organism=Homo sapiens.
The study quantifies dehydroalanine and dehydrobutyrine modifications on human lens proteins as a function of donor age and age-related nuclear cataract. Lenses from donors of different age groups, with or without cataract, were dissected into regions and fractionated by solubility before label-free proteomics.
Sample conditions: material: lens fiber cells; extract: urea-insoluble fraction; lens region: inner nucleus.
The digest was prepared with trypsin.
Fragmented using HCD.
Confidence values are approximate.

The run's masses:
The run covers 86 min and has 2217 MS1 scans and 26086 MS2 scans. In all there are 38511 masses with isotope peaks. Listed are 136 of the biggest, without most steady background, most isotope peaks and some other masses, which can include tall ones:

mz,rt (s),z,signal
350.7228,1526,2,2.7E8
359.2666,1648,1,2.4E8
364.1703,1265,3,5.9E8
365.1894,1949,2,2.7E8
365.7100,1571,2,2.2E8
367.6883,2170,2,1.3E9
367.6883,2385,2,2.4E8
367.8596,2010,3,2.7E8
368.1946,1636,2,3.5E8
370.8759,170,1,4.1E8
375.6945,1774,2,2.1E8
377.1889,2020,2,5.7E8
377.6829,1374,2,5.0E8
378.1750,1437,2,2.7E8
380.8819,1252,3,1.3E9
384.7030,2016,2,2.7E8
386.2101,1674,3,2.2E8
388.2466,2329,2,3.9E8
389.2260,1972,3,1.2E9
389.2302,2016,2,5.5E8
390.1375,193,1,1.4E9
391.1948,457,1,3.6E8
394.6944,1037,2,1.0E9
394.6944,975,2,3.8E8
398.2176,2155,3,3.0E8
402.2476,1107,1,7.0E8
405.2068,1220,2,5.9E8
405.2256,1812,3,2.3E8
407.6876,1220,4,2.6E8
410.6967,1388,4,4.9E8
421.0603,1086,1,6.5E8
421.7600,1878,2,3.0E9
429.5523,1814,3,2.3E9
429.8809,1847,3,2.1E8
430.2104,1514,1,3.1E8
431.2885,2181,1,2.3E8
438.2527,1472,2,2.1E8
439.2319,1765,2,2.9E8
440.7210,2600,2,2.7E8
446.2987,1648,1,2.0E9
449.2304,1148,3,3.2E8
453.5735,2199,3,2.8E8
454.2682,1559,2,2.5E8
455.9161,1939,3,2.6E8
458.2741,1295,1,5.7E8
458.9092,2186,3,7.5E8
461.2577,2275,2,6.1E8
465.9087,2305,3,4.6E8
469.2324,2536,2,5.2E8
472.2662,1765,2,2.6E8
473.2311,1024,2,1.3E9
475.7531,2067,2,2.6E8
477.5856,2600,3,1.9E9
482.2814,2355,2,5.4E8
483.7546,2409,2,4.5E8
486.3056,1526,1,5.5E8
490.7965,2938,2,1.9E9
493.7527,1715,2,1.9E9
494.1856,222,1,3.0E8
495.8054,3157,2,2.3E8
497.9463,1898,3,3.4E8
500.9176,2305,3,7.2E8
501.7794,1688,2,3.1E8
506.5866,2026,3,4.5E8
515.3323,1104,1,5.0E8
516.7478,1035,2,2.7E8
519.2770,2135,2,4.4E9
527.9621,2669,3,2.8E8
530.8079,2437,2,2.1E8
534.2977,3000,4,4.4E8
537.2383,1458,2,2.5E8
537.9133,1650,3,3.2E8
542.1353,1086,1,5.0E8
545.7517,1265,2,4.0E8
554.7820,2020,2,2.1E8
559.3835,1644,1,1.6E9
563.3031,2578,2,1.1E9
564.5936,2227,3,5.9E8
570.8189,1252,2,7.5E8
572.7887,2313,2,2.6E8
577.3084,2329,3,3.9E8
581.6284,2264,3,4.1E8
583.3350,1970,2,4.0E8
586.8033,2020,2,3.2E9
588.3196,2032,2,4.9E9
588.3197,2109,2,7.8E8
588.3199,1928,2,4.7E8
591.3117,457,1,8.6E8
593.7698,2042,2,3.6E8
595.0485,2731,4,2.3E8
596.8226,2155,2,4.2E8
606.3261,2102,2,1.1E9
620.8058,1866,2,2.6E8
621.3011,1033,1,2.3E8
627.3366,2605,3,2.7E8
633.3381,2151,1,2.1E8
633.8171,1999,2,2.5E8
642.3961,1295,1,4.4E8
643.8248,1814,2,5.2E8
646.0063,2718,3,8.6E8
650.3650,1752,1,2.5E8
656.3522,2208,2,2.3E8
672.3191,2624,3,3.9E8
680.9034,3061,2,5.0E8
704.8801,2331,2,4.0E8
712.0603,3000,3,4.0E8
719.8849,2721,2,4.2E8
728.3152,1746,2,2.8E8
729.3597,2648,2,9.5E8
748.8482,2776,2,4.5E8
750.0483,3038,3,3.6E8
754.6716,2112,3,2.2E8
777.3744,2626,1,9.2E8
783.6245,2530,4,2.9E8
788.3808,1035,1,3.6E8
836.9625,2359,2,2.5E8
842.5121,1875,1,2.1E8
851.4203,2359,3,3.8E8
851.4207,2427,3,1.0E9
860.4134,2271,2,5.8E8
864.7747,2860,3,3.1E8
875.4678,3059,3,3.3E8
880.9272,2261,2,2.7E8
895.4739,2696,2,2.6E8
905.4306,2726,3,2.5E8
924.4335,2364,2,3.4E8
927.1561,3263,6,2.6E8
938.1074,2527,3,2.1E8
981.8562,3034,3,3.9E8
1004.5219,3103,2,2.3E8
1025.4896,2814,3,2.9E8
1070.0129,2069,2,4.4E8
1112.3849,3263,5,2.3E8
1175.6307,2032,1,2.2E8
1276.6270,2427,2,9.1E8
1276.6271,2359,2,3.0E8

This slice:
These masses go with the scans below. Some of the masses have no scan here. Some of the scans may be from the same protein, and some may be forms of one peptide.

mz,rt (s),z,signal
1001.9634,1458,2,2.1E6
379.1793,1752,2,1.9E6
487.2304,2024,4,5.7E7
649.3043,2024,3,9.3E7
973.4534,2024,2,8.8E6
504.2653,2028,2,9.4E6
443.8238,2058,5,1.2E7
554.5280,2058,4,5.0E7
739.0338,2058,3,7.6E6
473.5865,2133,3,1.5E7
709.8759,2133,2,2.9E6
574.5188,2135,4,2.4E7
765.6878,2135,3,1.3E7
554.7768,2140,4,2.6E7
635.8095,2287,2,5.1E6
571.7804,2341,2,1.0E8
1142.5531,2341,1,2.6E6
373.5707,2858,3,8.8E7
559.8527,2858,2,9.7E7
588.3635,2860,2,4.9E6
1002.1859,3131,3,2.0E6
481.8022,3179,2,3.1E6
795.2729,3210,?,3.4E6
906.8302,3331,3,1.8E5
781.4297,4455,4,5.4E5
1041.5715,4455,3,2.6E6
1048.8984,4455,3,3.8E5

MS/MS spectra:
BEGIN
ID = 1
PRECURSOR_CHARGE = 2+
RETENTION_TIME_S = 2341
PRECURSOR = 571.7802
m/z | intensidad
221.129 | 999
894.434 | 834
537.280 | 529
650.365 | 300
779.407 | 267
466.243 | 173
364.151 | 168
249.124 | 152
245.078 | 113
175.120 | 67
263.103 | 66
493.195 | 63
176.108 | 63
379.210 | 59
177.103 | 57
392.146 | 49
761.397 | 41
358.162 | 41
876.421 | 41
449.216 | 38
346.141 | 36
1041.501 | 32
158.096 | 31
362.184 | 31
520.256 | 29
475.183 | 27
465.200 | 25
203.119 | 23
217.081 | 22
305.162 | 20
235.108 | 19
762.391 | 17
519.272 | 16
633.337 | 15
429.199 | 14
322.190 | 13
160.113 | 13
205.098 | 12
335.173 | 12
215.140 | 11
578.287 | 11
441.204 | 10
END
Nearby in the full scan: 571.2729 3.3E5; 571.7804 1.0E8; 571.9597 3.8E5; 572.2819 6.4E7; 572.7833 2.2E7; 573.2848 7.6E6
Top candidate: TFDEIASGFR
Chance of being right: 0.99
Peak labels:
175.12 → y1
177.10 → internal GF-28
205.10 → internal GF
217.08 → internal DE-28
221.13 → a2
235.11 → internal FD-28
245.08 → internal DE
249.12 → b2
263.10 → internal FD
305.16 → y2-17
322.19 → y2
346.14 → b3-18
358.16 → internal DEI
362.18 → y3-17
364.15 → b3
379.21 → y3
392.15 → internal FDE
429.20 → internal DEIA
449.22 → y4-17
465.20 → a4
466.24 → y4
475.18 → b4-18
493.20 → b4
519.27 → y5-18
520.26 → y5-17
537.28 → y5
633.34 → y6-17
650.37 → y6
761.40 → y7-18
779.41 → y7
876.42 → y8-18
894.43 → y8
1041.50 → y9

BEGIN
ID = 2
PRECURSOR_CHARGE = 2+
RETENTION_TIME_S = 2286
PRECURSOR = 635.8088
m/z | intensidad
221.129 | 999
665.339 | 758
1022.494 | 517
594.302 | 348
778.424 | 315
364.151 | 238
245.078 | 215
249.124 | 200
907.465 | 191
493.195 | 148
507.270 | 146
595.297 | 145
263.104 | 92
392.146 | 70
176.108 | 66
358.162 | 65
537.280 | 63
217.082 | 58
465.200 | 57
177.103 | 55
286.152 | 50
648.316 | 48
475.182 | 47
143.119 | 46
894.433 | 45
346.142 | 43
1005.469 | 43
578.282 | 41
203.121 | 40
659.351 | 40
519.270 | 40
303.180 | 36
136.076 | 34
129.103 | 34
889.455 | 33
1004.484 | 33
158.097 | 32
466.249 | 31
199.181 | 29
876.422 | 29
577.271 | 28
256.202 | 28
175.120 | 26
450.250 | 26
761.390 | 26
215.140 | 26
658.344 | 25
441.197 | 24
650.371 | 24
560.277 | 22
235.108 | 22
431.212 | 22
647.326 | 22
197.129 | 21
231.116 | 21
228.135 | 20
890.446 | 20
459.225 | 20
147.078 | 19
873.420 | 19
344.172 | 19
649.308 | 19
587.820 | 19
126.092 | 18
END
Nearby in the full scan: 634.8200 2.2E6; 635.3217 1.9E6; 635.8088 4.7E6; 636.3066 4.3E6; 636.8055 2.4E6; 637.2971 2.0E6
Against scan 1, the neutral mass is about 128.06 Da heavier. Recurring here: that scan's b2, b3 and b4. Moved by the same mass: scan 1's y1 to 303.18 (y2 here), y2 to 450.25 (y3 here), y3 to 507.27 (y4 here), y4 to 594.30 (y5 here), y5 to 665.34 (y6 here).
Top candidate: TFDEIASGFRQ
Chance of being right: 0.99
Peak labels:
147.08 → y1
217.08 → internal DE-28
221.13 → a2
231.12 → b2-18
235.11 → internal FD-28
245.08 → internal DE
249.12 → b2
263.10 → internal FD
286.15 → y2-17
303.18 → y2
346.14 → b3-18
358.16 → internal DEI
364.15 → b3
392.15 → internal FDE
450.25 → y3
465.20 → a4
475.18 → b4-18
493.20 → b4
507.27 → y4
577.27 → y5-17
594.30 → y5
647.33 → y6-18
648.32 → y6-17
665.34 → y6
761.39 → y7-17
778.42 → y7
889.46 → y8-18
890.45 → y8-17
907.47 → y8
1004.48 → y9-18
1005.47 → y9-17
1022.49 → y9

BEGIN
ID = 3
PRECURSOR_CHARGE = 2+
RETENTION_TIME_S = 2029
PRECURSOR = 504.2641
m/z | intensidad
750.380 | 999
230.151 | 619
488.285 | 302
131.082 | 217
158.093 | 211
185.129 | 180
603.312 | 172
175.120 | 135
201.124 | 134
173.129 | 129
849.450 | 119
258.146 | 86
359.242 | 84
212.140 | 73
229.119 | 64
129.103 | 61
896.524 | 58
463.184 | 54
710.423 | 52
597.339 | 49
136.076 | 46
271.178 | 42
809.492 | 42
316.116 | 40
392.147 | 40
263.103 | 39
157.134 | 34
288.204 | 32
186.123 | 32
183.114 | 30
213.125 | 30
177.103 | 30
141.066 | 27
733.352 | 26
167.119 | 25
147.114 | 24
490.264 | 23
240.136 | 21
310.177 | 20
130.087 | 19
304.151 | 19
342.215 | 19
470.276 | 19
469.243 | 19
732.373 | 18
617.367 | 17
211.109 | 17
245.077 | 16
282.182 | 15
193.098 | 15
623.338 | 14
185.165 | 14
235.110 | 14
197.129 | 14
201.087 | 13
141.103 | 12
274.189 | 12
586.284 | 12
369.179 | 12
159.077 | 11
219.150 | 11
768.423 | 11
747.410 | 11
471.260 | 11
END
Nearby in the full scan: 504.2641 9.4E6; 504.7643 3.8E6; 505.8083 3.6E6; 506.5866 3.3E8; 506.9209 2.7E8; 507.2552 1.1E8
Top candidate: [+57.0215]-TVFDEAIR
Chance of being right: 0.85
Peak labels:
131.08 → a1
157.13 → internal AI-28
158.09 → y1-17
159.08 → b1
175.12 → y1
185.13 → internal AI
201.09 → internal EA
230.15 → a2
235.11 → internal FD-28
240.14 → b2-18
245.08 → internal DE
258.15 → b2
263.10 → internal FD
271.18 → y2-17
288.20 → y2
316.12 → internal DEA
342.22 → y3-17
359.24 → y3
392.15 → internal FDE
463.18 → internal FDEA
470.28 → y4-18
471.26 → y4-17
488.29 → y4
586.28 → y5-17
603.31 → y5
732.37 → y6-18
733.35 → y6-17
750.38 → y6
849.45 → y7

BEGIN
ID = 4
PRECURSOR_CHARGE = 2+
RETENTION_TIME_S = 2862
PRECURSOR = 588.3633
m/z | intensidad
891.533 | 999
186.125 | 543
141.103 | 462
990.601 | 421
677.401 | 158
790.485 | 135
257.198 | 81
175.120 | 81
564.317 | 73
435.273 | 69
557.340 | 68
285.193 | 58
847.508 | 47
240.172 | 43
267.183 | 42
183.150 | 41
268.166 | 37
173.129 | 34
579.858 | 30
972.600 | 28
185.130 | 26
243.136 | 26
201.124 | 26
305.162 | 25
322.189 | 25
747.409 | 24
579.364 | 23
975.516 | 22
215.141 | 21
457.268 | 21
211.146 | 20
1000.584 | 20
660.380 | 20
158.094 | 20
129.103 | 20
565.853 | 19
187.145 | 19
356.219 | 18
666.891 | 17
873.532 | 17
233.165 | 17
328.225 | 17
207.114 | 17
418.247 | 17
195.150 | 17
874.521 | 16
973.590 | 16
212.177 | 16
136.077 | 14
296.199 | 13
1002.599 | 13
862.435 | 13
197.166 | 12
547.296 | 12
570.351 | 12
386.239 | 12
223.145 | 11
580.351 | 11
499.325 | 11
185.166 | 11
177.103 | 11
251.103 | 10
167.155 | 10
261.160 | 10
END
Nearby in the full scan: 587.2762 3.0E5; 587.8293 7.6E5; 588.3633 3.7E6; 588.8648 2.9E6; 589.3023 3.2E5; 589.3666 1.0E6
Top candidate: [+57.0215]-KVTILELFR
Chance of being right: 0.70
Lower-ranked matches: K[+57.0215]VTILELFR (confidence 0.15)
Peak labels for the first candidate:
158.09 → y1-17
173.13 → internal VT-28
175.12 → y1
186.13 → b1
187.15 → internal TI-28
201.12 → internal VT
215.14 → internal TI
233.17 → internal LF-28
243.14 → internal LE
257.20 → a2
261.16 → internal LF
267.18 → b2-18
268.17 → b2-17
285.19 → b2
305.16 → y2-17
322.19 → y2
328.23 → internal TIL
356.22 → internal ILE
386.24 → b3
418.25 → y3-17
435.27 → y3
457.27 → internal TILE
499.33 → b4
547.30 → y4-17
564.32 → y4
579.36 → parent-18^2
660.38 → y5-17
677.40 → y5
790.49 → y6
873.53 → y7-18
891.53 → y7
972.60 → y8-18
990.60 → y8

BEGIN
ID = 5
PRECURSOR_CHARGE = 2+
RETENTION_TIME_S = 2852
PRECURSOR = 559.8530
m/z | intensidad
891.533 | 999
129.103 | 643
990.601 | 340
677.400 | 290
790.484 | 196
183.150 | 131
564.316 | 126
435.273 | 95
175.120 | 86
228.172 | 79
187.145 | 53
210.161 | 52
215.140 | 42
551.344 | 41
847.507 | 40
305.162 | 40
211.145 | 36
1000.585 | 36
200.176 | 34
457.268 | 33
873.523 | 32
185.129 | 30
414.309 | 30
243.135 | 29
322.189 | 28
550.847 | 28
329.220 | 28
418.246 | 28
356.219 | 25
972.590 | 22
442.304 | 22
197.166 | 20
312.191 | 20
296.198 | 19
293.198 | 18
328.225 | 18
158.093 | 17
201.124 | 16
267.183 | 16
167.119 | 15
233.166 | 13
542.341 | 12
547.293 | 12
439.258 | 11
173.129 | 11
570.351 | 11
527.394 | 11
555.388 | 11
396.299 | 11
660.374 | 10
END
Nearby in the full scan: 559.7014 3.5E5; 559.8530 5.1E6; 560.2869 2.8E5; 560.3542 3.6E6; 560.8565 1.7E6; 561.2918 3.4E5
Top candidate: KVTILELFR
Chance of being right: 0.99
Peak labels:
158.09 → y1-17
173.13 → internal VT-28
175.12 → y1
187.15 → internal TI-28
200.18 → a2
201.12 → internal VT
210.16 → b2-18
211.15 → b2-17
215.14 → internal TI
228.17 → b2
243.14 → internal LE
305.16 → y2-17
312.19 → b3-17
322.19 → y2
328.23 → internal TIL
329.22 → b3
356.22 → internal ILE
414.31 → a4
418.25 → y3-17
435.27 → y3
442.30 → b4
457.27 → internal TILE
527.39 → a5
547.29 → y4-17
550.85 → parent-18^2
551.34 → parent-17^2
555.39 → b5
564.32 → y4
660.37 → y5-17
677.40 → y5
790.48 → y6
873.52 → y7-18
891.53 → y7
972.59 → y8-18
990.60 → y8

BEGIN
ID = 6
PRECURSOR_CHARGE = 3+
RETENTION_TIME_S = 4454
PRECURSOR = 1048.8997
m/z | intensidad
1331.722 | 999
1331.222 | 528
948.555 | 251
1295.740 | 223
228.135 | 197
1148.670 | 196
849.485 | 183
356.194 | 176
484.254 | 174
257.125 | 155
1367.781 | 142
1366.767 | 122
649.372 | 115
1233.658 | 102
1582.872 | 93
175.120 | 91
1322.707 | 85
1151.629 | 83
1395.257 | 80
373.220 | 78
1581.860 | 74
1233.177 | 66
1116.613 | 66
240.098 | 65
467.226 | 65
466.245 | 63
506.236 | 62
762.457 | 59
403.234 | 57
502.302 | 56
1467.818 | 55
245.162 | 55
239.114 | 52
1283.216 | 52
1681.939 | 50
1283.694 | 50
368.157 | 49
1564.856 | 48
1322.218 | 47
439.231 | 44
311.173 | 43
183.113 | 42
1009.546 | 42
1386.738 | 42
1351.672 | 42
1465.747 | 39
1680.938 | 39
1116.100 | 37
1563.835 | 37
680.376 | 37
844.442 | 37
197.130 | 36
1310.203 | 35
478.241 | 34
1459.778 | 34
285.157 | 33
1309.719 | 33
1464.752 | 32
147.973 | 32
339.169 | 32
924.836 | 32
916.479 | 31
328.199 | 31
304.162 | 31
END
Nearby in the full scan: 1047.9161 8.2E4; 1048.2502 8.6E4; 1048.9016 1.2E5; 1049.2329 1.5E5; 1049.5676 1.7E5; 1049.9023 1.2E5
Top candidate: no peptide assigned

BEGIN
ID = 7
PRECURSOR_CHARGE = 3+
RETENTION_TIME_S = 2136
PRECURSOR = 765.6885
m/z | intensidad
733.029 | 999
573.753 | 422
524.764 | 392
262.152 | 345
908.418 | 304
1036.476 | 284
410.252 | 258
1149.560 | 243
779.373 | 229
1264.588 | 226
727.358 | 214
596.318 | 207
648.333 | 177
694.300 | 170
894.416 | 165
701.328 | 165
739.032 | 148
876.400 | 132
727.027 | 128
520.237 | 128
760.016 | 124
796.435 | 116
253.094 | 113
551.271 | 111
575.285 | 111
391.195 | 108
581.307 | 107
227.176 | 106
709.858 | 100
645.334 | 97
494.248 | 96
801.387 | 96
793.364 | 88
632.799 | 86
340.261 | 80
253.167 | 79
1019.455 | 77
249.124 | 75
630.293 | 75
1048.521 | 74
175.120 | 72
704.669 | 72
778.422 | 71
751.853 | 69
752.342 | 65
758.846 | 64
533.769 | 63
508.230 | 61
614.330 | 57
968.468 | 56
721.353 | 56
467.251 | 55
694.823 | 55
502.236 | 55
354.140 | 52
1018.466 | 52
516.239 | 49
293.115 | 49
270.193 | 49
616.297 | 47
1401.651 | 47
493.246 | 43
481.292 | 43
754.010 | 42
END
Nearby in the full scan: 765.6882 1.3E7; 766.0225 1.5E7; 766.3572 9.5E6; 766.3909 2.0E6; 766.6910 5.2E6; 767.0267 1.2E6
Top candidate: LRGT[+79.9663]ADVTHDLQEMKEESR
Chance of being right: 0.98
Peak labels:
175.12 → y1
253.09 → internal HD
253.17 → b2-17
262.15 → y2
270.19 → b2
354.14 → internal THD
391.20 → y3
410.25 → b4-98
467.25 → b9-98^2
481.29 → b5-98
502.24 → internal LQEM
508.23 → b4
516.24 → b9^2
520.24 → y4
524.76 → b10-98^2
573.75 → b10^2
575.29 → y9^2
581.31 → b11-98^2
596.32 → b6-98
630.29 → b11^2
632.80 → y10^2
645.33 → b12-98^2
648.33 → y5
694.30 → b6
701.33 → y11^2
709.86 → b13-98^2
733.03 → parent-98^3
751.85 → y12^2
758.85 → b13^2
760.02 → parent-17^3
779.37 → y6
793.36 → b7
796.44 → b8-98
801.39 → y13^2
876.40 → b8-18
894.42 → b8
908.42 → y7
968.47 → b17-98^2
1018.47 → y8-18
1019.46 → y8-17
1036.48 → y8
1048.52 → b10-98
1149.56 → y9
1264.59 → y10
1401.65 → y11

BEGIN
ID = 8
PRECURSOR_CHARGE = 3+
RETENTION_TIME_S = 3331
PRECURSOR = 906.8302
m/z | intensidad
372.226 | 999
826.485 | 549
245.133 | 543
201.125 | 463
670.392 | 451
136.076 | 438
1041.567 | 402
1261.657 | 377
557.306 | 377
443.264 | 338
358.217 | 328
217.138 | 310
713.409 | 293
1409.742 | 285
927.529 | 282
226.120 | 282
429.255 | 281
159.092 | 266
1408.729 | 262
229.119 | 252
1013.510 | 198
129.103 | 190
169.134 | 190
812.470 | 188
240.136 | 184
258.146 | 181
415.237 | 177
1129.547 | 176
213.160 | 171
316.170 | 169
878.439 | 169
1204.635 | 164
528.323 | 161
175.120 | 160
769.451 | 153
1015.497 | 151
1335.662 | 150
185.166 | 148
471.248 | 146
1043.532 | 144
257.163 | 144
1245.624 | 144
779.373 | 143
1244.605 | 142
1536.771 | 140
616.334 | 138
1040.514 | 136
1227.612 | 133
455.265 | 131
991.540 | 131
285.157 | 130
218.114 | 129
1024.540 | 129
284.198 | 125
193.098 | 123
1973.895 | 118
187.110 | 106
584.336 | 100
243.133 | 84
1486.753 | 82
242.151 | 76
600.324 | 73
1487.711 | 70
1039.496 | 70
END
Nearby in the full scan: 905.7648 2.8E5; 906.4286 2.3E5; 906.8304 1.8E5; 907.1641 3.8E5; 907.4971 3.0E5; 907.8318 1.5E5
Top candidate: LMLAVGGAVLGSLQFGYNTGVINAPQK
Chance of being right: 0.99
Peak labels:
129.10 → y1-18
136.08 → imm(Y)
185.17 → internal VL-28
201.13 → internal SL
213.16 → internal VL
217.14 → a2
226.12 → internal PQ
242.15 → internal LQ
245.13 → b2
257.16 → y2-18
258.15 → y2-17
284.20 → internal LAV
285.16 → internal AVGG
316.17 → internal MLA
358.22 → b3
372.23 → y3
415.24 → internal MLAV
429.26 → b4
443.26 → y4
455.27 → y9-18^2
528.32 → b5
557.31 → y5
670.39 → y6
713.41 → b8
812.47 → b9
826.49 → y8
927.53 → y9
1024.54 → y10-17
1041.57 → y10
1204.64 → y11
1261.66 → y12
1408.73 → y13
1409.74 → y13+i

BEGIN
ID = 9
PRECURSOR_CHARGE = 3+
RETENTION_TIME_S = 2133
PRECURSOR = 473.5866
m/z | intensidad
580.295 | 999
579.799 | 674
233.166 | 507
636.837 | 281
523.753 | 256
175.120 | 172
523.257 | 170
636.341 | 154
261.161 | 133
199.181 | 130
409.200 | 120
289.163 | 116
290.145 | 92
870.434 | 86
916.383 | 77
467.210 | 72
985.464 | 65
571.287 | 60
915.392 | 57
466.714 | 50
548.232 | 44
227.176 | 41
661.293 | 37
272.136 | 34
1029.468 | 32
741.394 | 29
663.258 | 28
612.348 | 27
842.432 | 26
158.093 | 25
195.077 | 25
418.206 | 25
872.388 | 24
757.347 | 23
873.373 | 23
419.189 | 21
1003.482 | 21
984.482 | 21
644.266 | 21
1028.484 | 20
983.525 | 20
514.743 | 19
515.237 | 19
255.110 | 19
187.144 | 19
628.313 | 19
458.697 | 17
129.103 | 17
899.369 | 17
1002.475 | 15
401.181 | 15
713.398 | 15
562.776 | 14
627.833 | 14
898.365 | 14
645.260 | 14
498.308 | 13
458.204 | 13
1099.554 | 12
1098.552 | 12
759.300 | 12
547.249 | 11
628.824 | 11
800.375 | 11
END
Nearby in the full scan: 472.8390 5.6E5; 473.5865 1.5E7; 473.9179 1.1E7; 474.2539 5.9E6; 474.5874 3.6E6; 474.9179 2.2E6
Top candidate: FLLIN[+0.9840]RNEENR
Chance of being right: 0.98
Peak labels:
158.09 → y1-17
175.12 → y1
199.18 → internal LL-28
227.18 → internal LL
233.17 → a2
261.16 → b2
272.14 → y2-17
289.16 → y2
401.18 → y3-17
409.20 → y6^2
418.21 → y3
458.20 → y7-17^2
466.71 → y7^2
498.31 → internal LIN[+0.9840]R
514.74 → y8-17^2
523.26 → y8^2
547.25 → y4
571.29 → y9-17^2
579.80 → y9^2
627.83 → y10-17^2
636.34 → y10^2
644.27 → y5-17
661.29 → y5
800.38 → y6-17
915.39 → y7-17
1028.48 → y8-17

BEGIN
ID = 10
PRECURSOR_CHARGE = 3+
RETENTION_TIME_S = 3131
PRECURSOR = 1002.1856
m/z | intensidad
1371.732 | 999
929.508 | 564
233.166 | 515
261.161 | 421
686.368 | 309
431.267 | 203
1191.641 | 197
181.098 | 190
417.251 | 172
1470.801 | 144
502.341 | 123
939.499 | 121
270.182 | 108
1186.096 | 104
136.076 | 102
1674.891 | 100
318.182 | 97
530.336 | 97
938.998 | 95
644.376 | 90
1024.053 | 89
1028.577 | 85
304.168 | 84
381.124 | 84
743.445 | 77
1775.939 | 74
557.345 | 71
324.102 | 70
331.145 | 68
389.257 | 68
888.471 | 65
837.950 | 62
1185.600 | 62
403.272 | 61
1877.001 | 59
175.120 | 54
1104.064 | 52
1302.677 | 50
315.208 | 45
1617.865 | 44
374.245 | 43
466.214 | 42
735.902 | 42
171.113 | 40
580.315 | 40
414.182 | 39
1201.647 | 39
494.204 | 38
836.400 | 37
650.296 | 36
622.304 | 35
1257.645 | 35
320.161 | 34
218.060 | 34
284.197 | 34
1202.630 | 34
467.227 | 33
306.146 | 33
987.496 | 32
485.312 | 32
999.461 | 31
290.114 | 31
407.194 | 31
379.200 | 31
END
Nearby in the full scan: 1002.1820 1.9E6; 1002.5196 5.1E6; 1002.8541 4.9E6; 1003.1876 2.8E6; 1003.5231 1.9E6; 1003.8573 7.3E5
Top candidate: no confident match

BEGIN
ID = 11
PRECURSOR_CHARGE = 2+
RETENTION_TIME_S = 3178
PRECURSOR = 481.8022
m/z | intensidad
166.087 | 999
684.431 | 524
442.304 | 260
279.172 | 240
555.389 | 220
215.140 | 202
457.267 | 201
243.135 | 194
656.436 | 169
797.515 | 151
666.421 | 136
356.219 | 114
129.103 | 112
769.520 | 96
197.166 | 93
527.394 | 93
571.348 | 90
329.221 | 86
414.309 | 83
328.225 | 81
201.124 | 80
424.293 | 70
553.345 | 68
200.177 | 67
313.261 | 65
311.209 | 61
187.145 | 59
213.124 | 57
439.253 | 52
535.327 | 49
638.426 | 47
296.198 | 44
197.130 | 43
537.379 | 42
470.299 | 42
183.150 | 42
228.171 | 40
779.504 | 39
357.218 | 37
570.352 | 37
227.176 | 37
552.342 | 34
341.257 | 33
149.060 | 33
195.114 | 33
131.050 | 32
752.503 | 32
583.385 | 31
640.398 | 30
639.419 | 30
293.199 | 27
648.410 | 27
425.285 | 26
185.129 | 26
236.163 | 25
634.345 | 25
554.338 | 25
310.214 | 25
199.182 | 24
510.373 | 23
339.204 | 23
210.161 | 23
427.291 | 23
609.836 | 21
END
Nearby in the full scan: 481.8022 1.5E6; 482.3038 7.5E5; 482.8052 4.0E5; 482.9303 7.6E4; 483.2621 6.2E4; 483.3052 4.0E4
Compared with scan 5, the neutral mass is about 156.10 Da lighter. Recurring here: scan 5's b2, b3, b4 and b5. Shifted by that mass: that scan's y2 to 166.09 (y1 here), y3 to 279.17 (y2 here).
Top candidate: KVTILELF
Chance of being right: 0.99
Peak labels:
166.09 → y1
187.15 → internal TI-28
197.13 → internal TI-18
199.18 → internal IL-28
200.18 → a2
201.12 → internal VT
210.16 → b2-18
215.14 → internal TI
227.18 → internal IL
228.17 → b2
243.14 → internal LE
279.17 → y2
310.21 → internal TIL-18
311.21 → b3-18
328.23 → internal TIL
329.22 → b3
356.22 → internal ILE
414.31 → a4
424.29 → b4-18
427.29 → internal VTIL
442.30 → b4
457.27 → internal TILE
527.39 → a5
537.38 → b5-18
555.39 → b5
656.44 → a6
666.42 → b6-18
684.43 → b6
769.52 → a7
779.50 → b7-18
797.52 → b7

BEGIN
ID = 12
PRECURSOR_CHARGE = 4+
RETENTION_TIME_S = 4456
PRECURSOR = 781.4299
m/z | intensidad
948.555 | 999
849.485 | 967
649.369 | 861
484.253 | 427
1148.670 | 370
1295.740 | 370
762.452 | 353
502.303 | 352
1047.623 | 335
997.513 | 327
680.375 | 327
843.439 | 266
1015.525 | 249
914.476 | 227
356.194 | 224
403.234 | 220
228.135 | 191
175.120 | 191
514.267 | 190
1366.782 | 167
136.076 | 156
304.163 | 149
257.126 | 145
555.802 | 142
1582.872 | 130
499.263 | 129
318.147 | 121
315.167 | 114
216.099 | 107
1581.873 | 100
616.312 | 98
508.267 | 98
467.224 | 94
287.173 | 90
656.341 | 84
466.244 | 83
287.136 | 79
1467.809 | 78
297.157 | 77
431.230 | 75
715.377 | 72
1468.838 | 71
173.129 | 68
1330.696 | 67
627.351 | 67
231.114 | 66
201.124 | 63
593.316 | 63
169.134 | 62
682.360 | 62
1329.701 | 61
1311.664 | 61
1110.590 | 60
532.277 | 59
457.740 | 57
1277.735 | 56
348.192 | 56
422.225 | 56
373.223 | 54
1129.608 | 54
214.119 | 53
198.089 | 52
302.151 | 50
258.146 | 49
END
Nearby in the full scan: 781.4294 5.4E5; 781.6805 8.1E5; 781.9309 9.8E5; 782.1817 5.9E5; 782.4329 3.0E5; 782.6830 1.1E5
Top candidate: AGVQQPVYATIGSGIVNTAFTVVSLFVVER
Chance of being right: 0.99
Peak labels:
136.08 → imm(Y)
173.13 → internal TV-28
175.12 → y1
198.09 → internal NT-18
201.12 → internal TV
214.12 → internal VN
216.10 → internal NT
228.14 → b3
257.13 → internal QQ
258.15 → internal IGS
287.14 → y2-17
297.16 → internal VNT-18
304.16 → y2
315.17 → internal VNT
348.19 → internal FTV
356.19 → b4
403.23 → y3
431.23 → internal PVYA
466.24 → b5-18
467.22 → b5-17
484.25 → b5
502.30 → y4
532.28 → internal PVYAT
649.37 → y5
680.38 → b7
762.45 → y6
843.44 → b8
849.49 → y7
914.48 → b9
948.56 → y8
997.51 → b10-18
1015.53 → b10
1047.62 → y9
1110.59 → b11-18
1148.67 → y10
1277.74 → y11-18
1295.74 → y11
1311.66 → b14-18
1366.78 → y12
1581.87 → y14
1582.87 → y14+i

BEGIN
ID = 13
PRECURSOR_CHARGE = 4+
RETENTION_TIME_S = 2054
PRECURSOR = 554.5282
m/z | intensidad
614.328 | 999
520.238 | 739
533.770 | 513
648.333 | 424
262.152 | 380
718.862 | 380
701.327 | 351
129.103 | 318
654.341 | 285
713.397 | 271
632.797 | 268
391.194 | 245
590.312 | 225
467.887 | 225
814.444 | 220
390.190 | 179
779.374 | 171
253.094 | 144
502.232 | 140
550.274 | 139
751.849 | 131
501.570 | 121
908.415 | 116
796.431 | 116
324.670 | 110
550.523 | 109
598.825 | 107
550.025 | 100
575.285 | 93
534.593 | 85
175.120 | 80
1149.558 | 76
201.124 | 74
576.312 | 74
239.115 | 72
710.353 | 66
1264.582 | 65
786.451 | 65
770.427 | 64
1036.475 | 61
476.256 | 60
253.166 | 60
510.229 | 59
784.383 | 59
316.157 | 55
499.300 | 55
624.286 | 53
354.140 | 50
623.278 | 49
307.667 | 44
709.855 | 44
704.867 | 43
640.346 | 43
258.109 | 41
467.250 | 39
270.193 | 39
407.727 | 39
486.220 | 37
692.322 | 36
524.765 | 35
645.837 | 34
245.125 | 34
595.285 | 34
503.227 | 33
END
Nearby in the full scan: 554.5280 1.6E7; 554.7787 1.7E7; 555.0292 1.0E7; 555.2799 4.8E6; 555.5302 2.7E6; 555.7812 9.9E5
Relative to scan 7, the neutral mass is about 79.96 Da lighter. Shared peaks include scan 7's y7, y8, y9, y9^2, y10, y10^2, y11^2 and y12^2. Shifted by that mass, divided by the ion's charge: scan 7's b6 to 614.33, b7 to 713.40, b8 to 814.44, b9^2 to 476.26, b10^2 to 533.77.
Top candidate: LRGTADVTHDLQEMKEESR
Chance of being right: 0.99
Peak labels:
175.12 → y1
201.12 → internal VT
239.12 → internal TH
245.13 → y2-17
253.09 → internal HD
253.17 → b2-17
258.11 → internal QE
262.15 → y2
270.19 → b2
307.67 → b6^2
316.16 → y5-17^2
324.67 → y5^2
354.14 → internal THD
390.19 → y6^2
391.19 → y3
407.73 → b8^2
467.25 → b9-18^2
467.89 → y11^3
476.26 → b9^2
486.22 → internal DLQE
499.30 → b5
501.57 → y12^3
502.23 → y4-18
510.23 → y8-17^2
520.24 → y4
524.77 → b10-18^2
533.77 → b10^2
534.59 → y13^3
550.03 → parent-18^4
550.27 → parent-17^4
550.52 → parent-17^4+i
575.29 → y9^2
590.31 → b11^2
614.33 → b6
624.29 → y10-17^2
632.80 → y10^2
648.33 → y5
654.34 → b12^2
692.32 → y11-18^2
701.33 → y11^2
709.86 → b13-18^2
710.35 → b13-17^2
713.40 → b7
718.86 → b13^2
751.85 → y12^2
779.37 → y6
784.38 → b14^2
786.45 → a8
796.43 → b8-18
814.44 → b8
908.42 → y7
1036.48 → y8
1149.56 → y9
1264.58 → y10

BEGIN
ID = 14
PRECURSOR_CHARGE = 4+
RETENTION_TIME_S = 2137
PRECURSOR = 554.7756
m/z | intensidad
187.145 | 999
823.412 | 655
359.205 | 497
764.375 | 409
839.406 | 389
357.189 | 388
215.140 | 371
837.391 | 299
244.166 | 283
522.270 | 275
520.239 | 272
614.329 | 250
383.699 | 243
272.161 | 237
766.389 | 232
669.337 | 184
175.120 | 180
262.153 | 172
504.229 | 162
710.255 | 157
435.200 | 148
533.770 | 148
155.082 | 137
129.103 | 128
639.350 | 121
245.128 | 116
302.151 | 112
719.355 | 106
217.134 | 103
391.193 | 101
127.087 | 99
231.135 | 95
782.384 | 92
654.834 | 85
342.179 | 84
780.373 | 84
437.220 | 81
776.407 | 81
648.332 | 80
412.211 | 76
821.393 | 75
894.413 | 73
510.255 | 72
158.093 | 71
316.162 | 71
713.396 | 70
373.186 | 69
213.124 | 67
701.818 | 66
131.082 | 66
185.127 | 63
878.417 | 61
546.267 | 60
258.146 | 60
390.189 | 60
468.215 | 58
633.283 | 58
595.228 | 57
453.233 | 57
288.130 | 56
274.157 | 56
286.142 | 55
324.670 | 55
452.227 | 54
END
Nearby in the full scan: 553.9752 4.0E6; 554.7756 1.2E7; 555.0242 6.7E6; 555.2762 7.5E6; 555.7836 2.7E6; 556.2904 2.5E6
Compared with scan 13, this peptide measures about 0.99 Da heavier. Recurring here: scan 13's b10^2, y1, y2, y3, y4, y5, y5^2 and y6^2. Shifted by that mass, divided by the ion's charge: scan 13's b12^2 to 654.83, b13^2 to 719.36, y10^2 to 633.28, y11^2 to 701.82, y11^3 to 468.22.
Top candidate: LRGTADVTHDLQ[+0.9840]EMKEESR
Chance of being right: 0.95
Peak labels:
127.09 → b2-17^2
158.09 → y1-17
175.12 → y1
245.13 → y2-17
262.15 → y2
286.14 → internal ADV
324.67 → y5^2
373.19 → y3-18
390.19 → y6^2
391.19 → y3
468.22 → y11^3
520.24 → y4
533.77 → b10^2
614.33 → b6
633.28 → y10^2
648.33 → y5
654.83 → b12^2
701.82 → y11^2
713.40 → b7
719.36 → b13^2

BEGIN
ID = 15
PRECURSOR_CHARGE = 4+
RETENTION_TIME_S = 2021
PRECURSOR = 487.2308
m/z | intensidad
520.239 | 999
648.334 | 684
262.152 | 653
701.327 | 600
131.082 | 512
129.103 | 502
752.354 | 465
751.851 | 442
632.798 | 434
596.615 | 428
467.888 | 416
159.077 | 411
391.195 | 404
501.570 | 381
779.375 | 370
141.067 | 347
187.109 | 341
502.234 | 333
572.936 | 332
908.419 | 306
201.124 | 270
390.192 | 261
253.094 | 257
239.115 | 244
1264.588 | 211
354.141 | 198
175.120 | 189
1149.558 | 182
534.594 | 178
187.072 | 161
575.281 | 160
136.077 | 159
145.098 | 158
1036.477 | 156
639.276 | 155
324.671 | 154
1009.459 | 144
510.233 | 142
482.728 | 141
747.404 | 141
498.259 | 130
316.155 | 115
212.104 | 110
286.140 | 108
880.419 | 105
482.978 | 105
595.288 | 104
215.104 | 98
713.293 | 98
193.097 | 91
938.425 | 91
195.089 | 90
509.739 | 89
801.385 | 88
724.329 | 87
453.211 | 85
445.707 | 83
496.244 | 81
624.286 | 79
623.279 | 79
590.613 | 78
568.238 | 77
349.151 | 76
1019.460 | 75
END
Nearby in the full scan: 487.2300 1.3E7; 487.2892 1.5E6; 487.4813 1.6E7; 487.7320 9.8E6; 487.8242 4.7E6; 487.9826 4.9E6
Relative to scan 13, the neutral mass is about 269.19 Da lighter. Recurring here: scan 13's y9^2, y10, y10^2, y11^2, y11^3, y12^2, y12^3 and y13^3.
Top candidate: GTADVTHDLQEMKEESR
Chance of being right: 0.99
Peak labels:
131.08 → a2
141.07 → b2-18
159.08 → b2
175.12 → y1
187.07 → internal AD
187.11 → internal DV-28
201.12 → internal VT
212.10 → b3-18
215.10 → internal DV
239.12 → internal TH
253.09 → internal HD
262.15 → y2
286.14 → internal ADV
316.16 → y5-17^2
324.67 → y5^2
354.14 → internal THD
390.19 → y6^2
391.20 → y3
445.71 → y7-18^2
453.21 → internal DVTH
467.89 → y11^3
482.73 → parent-18^4
482.98 → parent-17^4
501.57 → y12^3
502.23 → internal LQEM
509.74 → y8-18^2
510.23 → y8-17^2
520.24 → y4
534.59 → y13^3
572.94 → y14^3
575.28 → y9^2
596.62 → y15^3
624.29 → y10-17^2
632.80 → y10^2
648.33 → y5
701.33 → y11^2
751.85 → y12^2
752.35 → y12^2+i
779.38 → y6
801.39 → y13^2
908.42 → y7
1036.48 → y8
1149.56 → y9
1264.59 → y10

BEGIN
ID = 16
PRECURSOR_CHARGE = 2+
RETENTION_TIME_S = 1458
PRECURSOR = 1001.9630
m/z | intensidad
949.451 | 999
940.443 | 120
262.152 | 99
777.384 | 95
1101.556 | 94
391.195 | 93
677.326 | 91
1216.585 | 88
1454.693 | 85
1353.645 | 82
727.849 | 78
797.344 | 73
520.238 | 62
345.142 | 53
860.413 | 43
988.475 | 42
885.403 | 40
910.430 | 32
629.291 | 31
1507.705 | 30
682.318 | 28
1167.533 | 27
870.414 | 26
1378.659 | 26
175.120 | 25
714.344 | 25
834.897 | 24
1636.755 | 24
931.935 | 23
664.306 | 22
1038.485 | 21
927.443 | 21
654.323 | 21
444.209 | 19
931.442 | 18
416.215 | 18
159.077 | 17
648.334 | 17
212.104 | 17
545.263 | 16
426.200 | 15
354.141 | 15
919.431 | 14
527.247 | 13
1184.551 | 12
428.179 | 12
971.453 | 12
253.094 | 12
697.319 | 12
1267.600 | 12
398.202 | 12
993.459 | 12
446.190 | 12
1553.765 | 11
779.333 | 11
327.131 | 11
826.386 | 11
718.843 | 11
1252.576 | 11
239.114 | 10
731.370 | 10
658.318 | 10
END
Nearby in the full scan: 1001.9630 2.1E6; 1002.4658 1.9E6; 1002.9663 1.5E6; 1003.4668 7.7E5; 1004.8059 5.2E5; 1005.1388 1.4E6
Against scan 15, this peptide measures about 57.02 Da heavier. The peaks in common include that scan's b2, y1, y2, y3, y4 and y5.
Top candidate: GTADVTHDLQEM[+57.0215]KEESR
Chance of being right: 0.70
Peak labels:
159.08 → b2
175.12 → y1
212.10 → b3-18
262.15 → y2
327.13 → b4-18
345.14 → b4
354.14 → internal THD
391.20 → y3
416.22 → a5
426.20 → b5-18
444.21 → b5
520.24 → y4
527.25 → b6-18
545.26 → b6
648.33 → y5
654.32 → a7
664.31 → b7-18
682.32 → b7
779.33 → b8-18
797.34 → b8
910.43 → b9
993.46 → parent-17^2
1038.49 → b10
1167.53 → b11

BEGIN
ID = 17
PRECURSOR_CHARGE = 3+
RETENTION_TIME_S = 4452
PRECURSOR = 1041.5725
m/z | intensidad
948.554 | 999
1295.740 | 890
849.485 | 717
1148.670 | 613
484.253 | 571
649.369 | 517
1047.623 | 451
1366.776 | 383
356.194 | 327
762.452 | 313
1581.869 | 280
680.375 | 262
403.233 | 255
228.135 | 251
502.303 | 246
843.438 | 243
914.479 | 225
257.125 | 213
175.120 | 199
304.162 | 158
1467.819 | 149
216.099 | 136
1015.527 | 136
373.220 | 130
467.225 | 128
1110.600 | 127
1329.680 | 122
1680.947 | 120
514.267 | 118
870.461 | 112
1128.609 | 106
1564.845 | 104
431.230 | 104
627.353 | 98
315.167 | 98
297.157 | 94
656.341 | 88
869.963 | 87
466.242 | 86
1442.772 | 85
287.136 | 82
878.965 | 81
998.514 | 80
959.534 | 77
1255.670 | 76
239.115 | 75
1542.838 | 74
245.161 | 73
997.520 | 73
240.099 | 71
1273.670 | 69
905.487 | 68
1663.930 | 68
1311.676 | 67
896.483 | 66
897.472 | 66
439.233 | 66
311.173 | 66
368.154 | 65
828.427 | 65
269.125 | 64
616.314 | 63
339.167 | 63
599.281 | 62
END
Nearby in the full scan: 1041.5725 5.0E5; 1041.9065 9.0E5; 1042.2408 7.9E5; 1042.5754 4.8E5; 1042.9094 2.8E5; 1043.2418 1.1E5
Same neutral mass as scan 12, at another charge and at about the same time. Shared peaks include scan 12's y6, y7, y8, y9, y10, y11, y12 and y14.
Top candidate: AGVQQPVYATIGSGIVNTAFTVVSLFVVER
Chance of being right: 0.99
Peak labels:
175.12 → y1
216.10 → internal NT
228.14 → b3
257.13 → internal QQ
287.14 → y2-17
297.16 → internal VNT-18
304.16 → y2
315.17 → internal VNT
339.17 → b4-17
356.19 → b4
373.22 → y6-17^2
403.23 → y3
431.23 → internal PVYA
466.24 → b5-18
467.23 → b5-17
484.25 → b5
502.30 → y4
649.37 → y5
680.38 → b7
762.45 → y6
843.44 → b8
849.49 → y7
914.48 → b9
948.55 → y8
997.52 → b10-18
1015.53 → b10
1047.62 → y9
1110.60 → b11-18
1128.61 → b11
1148.67 → y10
1295.74 → y11
1311.68 → b14-18
1329.68 → b14
1366.78 → y12
1442.77 → b15
1467.82 → y13
1564.85 → y14-17
1581.87 → y14
1680.95 → y15

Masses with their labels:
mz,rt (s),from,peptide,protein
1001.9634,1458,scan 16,GTADVTHDLQEM[+57.0215]KEESR (uncertain),"SLC2A1, if the peptide is right"
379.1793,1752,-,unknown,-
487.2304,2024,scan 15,GTADVTHDLQEMKEESR,SLC2A1
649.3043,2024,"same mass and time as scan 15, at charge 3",GTADVTHDLQEMKEESR,SLC2A1
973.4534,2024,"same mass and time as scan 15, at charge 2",GTADVTHDLQEMKEESR,SLC2A1
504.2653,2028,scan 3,[+57.0215]-TVFDEAIR,RAC1 (or a close relative)
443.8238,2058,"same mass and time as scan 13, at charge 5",LRGTADVTHDLQEMKEESR,SLC2A1
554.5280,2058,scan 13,LRGTADVTHDLQEMKEESR,SLC2A1
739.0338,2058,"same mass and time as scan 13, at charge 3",LRGTADVTHDLQEMKEESR,SLC2A1
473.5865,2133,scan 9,FLLIN[+0.9840]RNEENR,SLC2A1
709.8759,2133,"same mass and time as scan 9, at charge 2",FLLIN[+0.9840]RNEENR,SLC2A1
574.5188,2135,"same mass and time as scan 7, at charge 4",LRGT[+79.9663]ADVTHDLQEMKEESR,SLC2A1
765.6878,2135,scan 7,LRGT[+79.9663]ADVTHDLQEMKEESR,SLC2A1
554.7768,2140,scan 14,LRGTADVTHDLQ[+0.9840]EMKEESR,SLC2A1
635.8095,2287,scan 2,TFDEIASGFRQ,SLC2A1
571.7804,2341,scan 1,TFDEIASGFR,SLC2A1
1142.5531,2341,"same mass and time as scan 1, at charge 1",TFDEIASGFR,SLC2A1
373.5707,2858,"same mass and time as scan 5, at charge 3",KVTILELFR,SLC2A1
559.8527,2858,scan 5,KVTILELFR,SLC2A1
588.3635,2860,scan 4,[+57.0215]-KVTILELFR (site uncertain),SLC2A1
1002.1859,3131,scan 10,unknown,-
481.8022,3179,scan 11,KVTILELF,SLC2A1
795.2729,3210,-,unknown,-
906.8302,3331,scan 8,LMLAVGGAVLGSLQFGYNTGVINAPQK,SLC2A1
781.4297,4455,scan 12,AGVQQPVYATIGSGIVNTAFTVVSLFVVER,SLC2A1
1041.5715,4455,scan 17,AGVQQPVYATIGSGIVNTAFTVVSLFVVER,SLC2A1
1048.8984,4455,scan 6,unknown,-

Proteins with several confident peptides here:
- Scans 1, 2, 4, 5, 7, 8, 9, 11, 12, 13, 14, 15 and 17: 9 peptides of Solute carrier family 2, facilitated glucose transporter member 1 (SLC2A1, P11166). These scans cover residues 12-38, 213-223, 231-249, 256-264, 301-330 and 459-469 of its 492 residues. Scan 16 may belong here too.